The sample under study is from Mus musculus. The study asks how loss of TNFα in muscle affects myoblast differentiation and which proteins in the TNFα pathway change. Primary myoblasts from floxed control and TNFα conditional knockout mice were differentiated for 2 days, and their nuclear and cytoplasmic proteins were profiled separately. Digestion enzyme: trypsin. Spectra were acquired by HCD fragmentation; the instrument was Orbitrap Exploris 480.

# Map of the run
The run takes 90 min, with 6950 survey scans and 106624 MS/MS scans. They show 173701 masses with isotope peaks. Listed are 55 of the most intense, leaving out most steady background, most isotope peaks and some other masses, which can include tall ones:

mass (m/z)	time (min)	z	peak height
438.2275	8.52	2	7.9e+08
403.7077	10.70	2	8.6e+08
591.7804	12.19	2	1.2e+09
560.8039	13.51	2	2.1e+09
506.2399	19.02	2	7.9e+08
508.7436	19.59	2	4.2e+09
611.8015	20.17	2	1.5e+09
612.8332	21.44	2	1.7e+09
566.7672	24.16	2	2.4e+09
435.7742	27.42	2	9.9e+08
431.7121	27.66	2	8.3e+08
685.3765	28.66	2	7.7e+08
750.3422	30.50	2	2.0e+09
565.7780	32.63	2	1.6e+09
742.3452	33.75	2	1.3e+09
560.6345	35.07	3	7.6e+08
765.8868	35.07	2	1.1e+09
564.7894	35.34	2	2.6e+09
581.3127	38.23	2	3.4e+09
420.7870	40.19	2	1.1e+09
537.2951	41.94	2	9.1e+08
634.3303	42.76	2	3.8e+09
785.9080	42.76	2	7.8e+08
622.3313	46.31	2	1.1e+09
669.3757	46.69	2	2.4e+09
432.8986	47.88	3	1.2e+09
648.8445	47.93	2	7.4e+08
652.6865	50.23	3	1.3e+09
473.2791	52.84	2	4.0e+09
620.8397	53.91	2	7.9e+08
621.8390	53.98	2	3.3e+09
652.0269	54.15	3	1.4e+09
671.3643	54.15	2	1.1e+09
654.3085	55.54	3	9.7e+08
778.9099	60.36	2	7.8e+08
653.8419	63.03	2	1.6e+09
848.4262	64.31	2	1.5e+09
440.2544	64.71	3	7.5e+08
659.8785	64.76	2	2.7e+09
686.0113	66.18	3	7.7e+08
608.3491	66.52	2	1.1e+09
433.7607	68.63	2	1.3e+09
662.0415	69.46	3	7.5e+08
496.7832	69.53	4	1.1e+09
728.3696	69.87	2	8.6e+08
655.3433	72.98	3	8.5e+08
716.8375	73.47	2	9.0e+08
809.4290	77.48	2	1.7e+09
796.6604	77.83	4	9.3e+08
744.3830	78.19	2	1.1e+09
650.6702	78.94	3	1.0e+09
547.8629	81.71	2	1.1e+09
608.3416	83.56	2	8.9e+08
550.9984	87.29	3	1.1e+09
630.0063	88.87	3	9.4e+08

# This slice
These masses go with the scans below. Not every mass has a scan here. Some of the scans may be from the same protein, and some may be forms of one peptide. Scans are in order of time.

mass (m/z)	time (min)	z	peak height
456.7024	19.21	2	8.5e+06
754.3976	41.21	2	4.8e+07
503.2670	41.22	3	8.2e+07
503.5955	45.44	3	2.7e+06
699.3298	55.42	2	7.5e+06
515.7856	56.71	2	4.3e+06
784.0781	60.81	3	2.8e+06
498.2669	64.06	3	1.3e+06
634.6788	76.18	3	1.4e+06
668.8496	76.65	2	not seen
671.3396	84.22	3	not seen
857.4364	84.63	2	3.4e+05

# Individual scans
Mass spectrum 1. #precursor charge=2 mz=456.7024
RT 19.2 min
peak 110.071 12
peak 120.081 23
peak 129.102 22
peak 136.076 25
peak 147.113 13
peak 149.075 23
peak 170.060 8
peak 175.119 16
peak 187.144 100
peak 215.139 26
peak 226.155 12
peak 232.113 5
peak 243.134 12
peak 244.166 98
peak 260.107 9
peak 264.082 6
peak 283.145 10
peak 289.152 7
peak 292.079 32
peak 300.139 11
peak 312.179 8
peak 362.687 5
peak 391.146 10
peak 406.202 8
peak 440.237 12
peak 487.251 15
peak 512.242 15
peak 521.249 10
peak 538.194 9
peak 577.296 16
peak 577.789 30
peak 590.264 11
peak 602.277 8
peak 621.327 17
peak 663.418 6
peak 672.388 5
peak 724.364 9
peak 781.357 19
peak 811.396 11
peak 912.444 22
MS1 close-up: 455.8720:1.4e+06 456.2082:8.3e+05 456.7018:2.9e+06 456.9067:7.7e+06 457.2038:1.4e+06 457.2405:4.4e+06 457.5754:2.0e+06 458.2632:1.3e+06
Fragment ions: 129.102 = y1-H2O; 136.076 = imm Y; 147.113 = y1; 226.155 = y2-H2O; 244.166 = y2; 264.082 = a2; 292.079 = b2; 391.146 = b3; 538.194 = int(C[Carbamidomethyl]VYD); 621.327 = y5; 781.357 = y6
Top hit: MC[Carbamidomethyl]VYDPK (confidence 99%)
Probably co-isolated: TILETSFHQHR/3 at m/z 456.91, with 175.119 = y1; 215.139 = b2; 312.179 = y2; 440.237 = y3; 577.296 = y4; 724.364 = y5; 811.396 = y6; 912.444 = y7

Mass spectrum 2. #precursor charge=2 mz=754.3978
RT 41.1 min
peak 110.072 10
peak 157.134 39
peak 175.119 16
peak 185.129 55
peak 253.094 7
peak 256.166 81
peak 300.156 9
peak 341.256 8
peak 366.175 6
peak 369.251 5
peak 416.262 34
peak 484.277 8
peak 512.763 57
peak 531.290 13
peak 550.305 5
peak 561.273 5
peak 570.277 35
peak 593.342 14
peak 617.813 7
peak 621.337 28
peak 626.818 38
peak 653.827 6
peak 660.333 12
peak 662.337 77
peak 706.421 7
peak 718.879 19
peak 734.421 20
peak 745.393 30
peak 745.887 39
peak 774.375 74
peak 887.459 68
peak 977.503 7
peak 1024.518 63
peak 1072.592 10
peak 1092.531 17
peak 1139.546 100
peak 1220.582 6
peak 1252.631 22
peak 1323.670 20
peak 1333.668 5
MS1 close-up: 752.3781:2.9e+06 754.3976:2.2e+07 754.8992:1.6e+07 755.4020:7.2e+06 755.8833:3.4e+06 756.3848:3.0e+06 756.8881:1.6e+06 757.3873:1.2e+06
Fragment ions: 110.072 = imm H; 157.134 = a2; 175.119 = y1; 185.129 = b2; 253.094 = int(DH); 256.166 = b3; 300.156 = int(AID); 341.256 = a4; 366.175 = int(IDH); 369.251 = b4; 416.262 = y3; 484.277 = b5; 512.763 = y8++; 531.290 = y4; 561.273 = y9-H2O++; 570.277 = y9++; 593.342 = a6; 617.813 = y10-H2O++; 621.337 = b6; 626.818 = y10++; 653.827 = y11-NH3++; 660.333 = y5; 662.337 = y11++; 706.421 = a7; 718.879 = y12++; 734.421 = b7; 745.393 = parent-H2O++; 745.887 = parent-NH3++; 774.375 = y6; 887.459 = y7; 977.503 = b9; 1024.518 = y8; 1092.531 = b10; 1139.546 = y9; 1220.582 = b11; 1252.631 = y10; 1323.670 = y11; 1333.668 = b12
Top hit: ALAIDHLNEDQLR (confidence 99%)

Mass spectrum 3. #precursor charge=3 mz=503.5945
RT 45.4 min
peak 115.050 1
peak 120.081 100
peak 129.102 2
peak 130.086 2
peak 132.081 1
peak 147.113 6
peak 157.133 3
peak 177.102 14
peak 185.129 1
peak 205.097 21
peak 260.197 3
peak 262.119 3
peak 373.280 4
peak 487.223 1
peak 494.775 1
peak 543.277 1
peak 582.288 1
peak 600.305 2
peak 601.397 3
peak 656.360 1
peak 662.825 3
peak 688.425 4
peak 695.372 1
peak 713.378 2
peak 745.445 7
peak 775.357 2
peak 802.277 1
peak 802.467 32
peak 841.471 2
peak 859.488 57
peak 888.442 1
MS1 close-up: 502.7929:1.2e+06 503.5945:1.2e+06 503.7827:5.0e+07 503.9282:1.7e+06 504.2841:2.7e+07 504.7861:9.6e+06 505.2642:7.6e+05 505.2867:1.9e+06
Fragment ions: 157.133 = a2; 185.129 = b2; 662.825 = y11++; 775.357 = y6; 888.442 = y7
Top hit: ALAIDHLN[Deamidated]EDQLR (confidence 45%)

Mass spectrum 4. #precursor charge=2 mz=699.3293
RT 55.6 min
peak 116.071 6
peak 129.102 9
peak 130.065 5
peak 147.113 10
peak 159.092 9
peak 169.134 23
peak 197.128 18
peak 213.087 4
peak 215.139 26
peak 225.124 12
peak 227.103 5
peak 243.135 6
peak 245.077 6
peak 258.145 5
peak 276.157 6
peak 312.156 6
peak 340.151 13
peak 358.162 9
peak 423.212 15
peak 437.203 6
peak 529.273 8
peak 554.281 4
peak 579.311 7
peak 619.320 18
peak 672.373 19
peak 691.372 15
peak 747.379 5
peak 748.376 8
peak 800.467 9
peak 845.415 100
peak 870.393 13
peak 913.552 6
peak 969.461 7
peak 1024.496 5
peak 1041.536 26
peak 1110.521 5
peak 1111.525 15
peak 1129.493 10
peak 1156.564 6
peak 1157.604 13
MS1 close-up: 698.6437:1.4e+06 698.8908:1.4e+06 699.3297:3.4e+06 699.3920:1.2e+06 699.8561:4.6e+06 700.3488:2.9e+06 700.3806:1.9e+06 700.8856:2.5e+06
Fragment ions: 159.092 = imm W; 529.273 = y4; 747.379 = y6; 1110.521 = y9
Top hit: WTSFEAFPQER (confidence 90%)

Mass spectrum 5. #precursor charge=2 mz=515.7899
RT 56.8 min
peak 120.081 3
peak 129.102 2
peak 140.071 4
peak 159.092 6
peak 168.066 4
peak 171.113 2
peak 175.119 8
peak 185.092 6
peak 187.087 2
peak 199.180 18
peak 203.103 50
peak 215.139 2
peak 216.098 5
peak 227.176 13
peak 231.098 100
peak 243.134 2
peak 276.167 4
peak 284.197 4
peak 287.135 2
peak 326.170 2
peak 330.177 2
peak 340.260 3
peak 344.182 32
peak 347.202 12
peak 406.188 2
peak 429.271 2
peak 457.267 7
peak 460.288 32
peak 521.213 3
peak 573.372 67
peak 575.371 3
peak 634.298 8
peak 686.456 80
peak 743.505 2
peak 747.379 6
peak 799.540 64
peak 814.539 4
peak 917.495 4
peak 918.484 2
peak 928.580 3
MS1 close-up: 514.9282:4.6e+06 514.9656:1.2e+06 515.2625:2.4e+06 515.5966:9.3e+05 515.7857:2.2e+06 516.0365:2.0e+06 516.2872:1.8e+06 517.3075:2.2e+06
Fragment ions: 171.113 = b2; 175.119 = y1; 284.197 = b3; 406.188 = y3; 521.213 = y4; 634.298 = y5; 747.379 = y6; 917.495 = y8
Top hit: LGLLLDC[Carbamidomethyl]AR (confidence 90%)
Probably co-isolated: TEIIILATR/2 at m/z 515.32, with 231.098 = b2; 276.167 = y2; 344.182 = b3; 347.202 = y3; 457.267 = b4; 460.288 = y4; 573.372 = y5; 686.456 = y6; 799.540 = y7; 928.580 = y8

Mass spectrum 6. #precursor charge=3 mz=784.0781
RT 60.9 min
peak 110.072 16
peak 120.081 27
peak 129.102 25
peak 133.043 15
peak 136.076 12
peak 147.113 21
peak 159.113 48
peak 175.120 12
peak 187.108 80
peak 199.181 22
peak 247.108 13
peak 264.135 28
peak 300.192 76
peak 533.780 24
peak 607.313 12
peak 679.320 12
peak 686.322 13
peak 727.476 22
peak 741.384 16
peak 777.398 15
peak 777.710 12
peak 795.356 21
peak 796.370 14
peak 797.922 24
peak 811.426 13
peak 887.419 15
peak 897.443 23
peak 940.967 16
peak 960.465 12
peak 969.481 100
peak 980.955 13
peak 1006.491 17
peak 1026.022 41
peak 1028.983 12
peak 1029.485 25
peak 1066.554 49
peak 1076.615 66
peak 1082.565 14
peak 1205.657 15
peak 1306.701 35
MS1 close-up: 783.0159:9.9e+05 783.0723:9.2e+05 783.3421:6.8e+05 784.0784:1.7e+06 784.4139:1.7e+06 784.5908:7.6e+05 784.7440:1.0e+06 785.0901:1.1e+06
Fragment ions: 110.072 = imm H; 129.102 = y1-H2O; 147.113 = y1; 159.113 = a2; 187.108 = b2; 300.192 = b3; 727.476 = y7; 811.426 = y15++; 897.443 = y17++; 940.967 = y18++; 960.465 = y19-H2O++; 969.481 = y19++; 1026.022 = y20++; 1076.615 = y10; 1082.565 = y21++; 1205.657 = y11; 1306.701 = y12
Top hit: SVLLGSGDSEVTEPDHPVLASIK (confidence 99%)

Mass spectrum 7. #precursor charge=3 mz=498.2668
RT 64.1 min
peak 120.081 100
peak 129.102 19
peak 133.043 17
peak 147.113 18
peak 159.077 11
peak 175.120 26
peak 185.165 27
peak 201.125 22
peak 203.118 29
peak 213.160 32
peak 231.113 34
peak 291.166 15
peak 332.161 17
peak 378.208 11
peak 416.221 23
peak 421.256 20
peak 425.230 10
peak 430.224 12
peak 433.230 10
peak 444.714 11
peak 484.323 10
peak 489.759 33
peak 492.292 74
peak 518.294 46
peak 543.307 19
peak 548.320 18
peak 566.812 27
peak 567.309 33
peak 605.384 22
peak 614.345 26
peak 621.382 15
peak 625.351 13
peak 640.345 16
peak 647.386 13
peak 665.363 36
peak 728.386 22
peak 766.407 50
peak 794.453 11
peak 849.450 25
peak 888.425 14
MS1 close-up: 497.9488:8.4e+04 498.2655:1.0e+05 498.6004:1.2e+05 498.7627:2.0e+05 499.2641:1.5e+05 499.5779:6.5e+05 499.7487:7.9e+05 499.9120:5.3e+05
Fragment ions: 120.081 = imm F; 133.043 = imm C(cam); 175.120 = y1; 421.256 = y3; 430.224 = b3; 444.714 = b7++; 492.292 = y4; 543.307 = b4; 605.384 = y5; 614.345 = b5; 728.386 = b6; 888.425 = b7
Top hit: RLC[Carbamidomethyl]LANC[Carbamidomethyl]LAVFR (confidence 99%)

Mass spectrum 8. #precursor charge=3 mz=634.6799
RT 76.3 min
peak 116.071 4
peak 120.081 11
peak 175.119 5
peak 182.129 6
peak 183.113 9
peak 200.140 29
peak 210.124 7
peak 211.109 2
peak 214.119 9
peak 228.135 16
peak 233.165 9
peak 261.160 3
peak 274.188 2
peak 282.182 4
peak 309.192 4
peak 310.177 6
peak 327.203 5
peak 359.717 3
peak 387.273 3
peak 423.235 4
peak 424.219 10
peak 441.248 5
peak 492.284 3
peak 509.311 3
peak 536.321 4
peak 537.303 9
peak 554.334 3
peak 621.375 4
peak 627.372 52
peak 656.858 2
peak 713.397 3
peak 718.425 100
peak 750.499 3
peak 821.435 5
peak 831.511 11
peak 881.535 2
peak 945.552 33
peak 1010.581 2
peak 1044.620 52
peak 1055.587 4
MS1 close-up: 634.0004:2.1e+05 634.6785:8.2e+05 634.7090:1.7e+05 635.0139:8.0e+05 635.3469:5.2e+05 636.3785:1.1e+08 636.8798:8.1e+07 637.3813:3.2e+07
Fragment ions: 120.081 = imm F; 175.119 = y1; 233.165 = a2; 261.160 = b2; 274.188 = y2; 387.273 = y3; 656.858 = y11++; 713.397 = y12++; 750.499 = y6; 821.435 = y14++; 881.535 = y7; 1010.581 = y8
Top hit: IFSELNSTEMHLIIVR (confidence 90%)

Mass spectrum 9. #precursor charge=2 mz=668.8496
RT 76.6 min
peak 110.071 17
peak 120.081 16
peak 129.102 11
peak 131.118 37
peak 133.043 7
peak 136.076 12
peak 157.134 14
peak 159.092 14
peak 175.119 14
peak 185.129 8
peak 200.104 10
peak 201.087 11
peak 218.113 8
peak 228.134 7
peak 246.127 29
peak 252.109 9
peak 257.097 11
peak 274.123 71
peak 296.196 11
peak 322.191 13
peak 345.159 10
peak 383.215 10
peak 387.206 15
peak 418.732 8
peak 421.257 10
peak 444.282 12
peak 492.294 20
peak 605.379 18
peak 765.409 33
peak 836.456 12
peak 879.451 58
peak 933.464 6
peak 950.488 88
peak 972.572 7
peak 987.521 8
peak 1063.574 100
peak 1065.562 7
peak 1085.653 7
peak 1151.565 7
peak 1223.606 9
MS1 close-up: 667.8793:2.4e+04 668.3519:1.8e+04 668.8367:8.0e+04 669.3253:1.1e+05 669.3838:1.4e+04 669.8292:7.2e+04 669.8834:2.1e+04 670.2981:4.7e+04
Compared with scan 7, the neutral mass is about 156.09 Da lighter. Shared peaks include scan 7's y1, y3, y4 and y5. Moved by the same mass: scan 7's b3 to 274.123 (b2 here), b4 to 387.206 (b3 here).
Fragment ions: 120.081 = imm F; 133.043 = imm C(cam); 157.134 = int(LA-CO); 175.119 = y1; 185.129 = int(LA); 246.127 = a2; 274.123 = b2; 322.191 = y2; 345.159 = int(C[Carbamidomethyl]LA); 387.206 = b3; 421.257 = y3; 492.294 = y4; 605.379 = y5; 765.409 = y6; 879.451 = y7; 933.464 = y8-NH3; 950.488 = y8; 1063.574 = y9; 1223.606 = y10
Top hit: LC[Carbamidomethyl]LANC[Carbamidomethyl]LAVFR (confidence 99%)

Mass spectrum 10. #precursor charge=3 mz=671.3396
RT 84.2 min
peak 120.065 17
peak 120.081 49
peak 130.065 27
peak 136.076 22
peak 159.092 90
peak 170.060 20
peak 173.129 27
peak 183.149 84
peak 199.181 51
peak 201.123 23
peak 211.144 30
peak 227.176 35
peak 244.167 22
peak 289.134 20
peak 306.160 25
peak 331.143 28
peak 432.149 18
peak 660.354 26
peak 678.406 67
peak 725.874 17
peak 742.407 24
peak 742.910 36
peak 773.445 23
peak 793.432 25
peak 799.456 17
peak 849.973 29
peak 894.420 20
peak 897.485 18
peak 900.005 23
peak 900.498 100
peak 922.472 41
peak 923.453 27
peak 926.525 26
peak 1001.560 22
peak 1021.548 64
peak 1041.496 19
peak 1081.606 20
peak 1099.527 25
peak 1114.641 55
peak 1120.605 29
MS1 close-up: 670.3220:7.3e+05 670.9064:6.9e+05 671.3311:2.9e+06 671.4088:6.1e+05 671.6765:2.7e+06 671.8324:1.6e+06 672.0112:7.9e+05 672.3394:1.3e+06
Fragment ions: 120.081 = imm F; 159.092 = imm W; 306.160 = a2; 331.143 = int(IGC[Carbamidomethyl]); 678.406 = y6; 725.874 = y13++; 793.432 = y7; 922.472 = y8; 1021.548 = y9; 1120.605 = y10
Top hit: WFDIGC[Carbamidomethyl]LVVEDPVHGIR (confidence 90%)

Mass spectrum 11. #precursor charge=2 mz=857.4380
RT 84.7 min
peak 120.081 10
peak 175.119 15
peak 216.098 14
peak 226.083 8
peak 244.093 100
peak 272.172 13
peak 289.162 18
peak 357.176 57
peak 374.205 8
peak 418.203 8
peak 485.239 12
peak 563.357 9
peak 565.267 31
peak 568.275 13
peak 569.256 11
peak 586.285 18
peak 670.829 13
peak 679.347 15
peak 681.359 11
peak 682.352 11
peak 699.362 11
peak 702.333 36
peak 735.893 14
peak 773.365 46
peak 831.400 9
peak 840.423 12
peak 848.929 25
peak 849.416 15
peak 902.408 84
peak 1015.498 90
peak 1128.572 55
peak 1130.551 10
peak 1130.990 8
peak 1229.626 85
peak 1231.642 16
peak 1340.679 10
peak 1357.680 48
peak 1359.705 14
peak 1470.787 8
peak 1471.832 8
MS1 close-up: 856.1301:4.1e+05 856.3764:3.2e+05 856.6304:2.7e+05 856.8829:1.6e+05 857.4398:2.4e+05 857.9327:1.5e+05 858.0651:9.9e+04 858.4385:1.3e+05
Fragment ions: 120.081 = imm F; 175.119 = y1; 216.098 = a2; 226.083 = b2-H2O; 244.093 = b2; 289.162 = y2; 357.176 = b3; 418.203 = y3; 485.239 = b4; 565.267 = y4; 568.275 = b5-H2O; 569.256 = b5-NH3; 586.285 = b5; 670.829 = y11-NH3++; 679.347 = y11++; 681.359 = b6-H2O; 682.352 = b6-NH3; 699.362 = b6; 702.333 = y5; 735.893 = y12++; 773.365 = y6; 848.929 = parent-NH3++; 902.408 = y7; 1015.498 = y8; 1128.572 = y9; 1229.626 = y10; 1340.679 = y11-NH3; 1357.680 = y11; 1470.787 = y12
Top hit: NELQTLIEAHFENR (confidence 99%)

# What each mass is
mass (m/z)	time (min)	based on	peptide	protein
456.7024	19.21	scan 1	MC[Carbamidomethyl]VYDPK	Klhl40
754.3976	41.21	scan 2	ALAIDHLNEDQLR	Tnnt2
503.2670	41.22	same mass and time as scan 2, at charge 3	ALAIDHLNEDQLR	Tnnt2
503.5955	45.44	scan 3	ALAIDHLN[Deamidated]EDQLR (only a guess)	Tnnt2, if the peptide is right
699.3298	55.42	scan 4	WTSFEAFPQER	Klhl40
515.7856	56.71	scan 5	LGLLLDC[Carbamidomethyl]AR	Klhl40
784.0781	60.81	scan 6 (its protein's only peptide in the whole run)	SVLLGSGDSEVTEPDHPVLASIK	Zbtb2 (rests on one peptide)
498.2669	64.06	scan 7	RLC[Carbamidomethyl]LANC[Carbamidomethyl]LAVFR	Klhl40
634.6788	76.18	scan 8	IFSELNSTEMHLIIVR	Cc2d1b
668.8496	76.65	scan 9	LC[Carbamidomethyl]LANC[Carbamidomethyl]LAVFR	Klhl40
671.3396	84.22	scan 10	WFDIGC[Carbamidomethyl]LVVEDPVHGIR	Prrc1
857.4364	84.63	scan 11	NELQTLIEAHFENR	Tnnt2

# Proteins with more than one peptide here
- Scans 1, 4, 5, 7 and 9: 5 peptides of Kelch-like protein 40 (Klhl40, Q9D783). These scans cover residues 127-147, 480-486 and 537-547 of its 621 residues.
- Scans 2 and 11: 2 peptides of Troponin T, cardiac muscle (Tnnt2, P50752). These scans cover residues 113-126 and 231-243 of its 301 residues. Scan 3 may belong here too.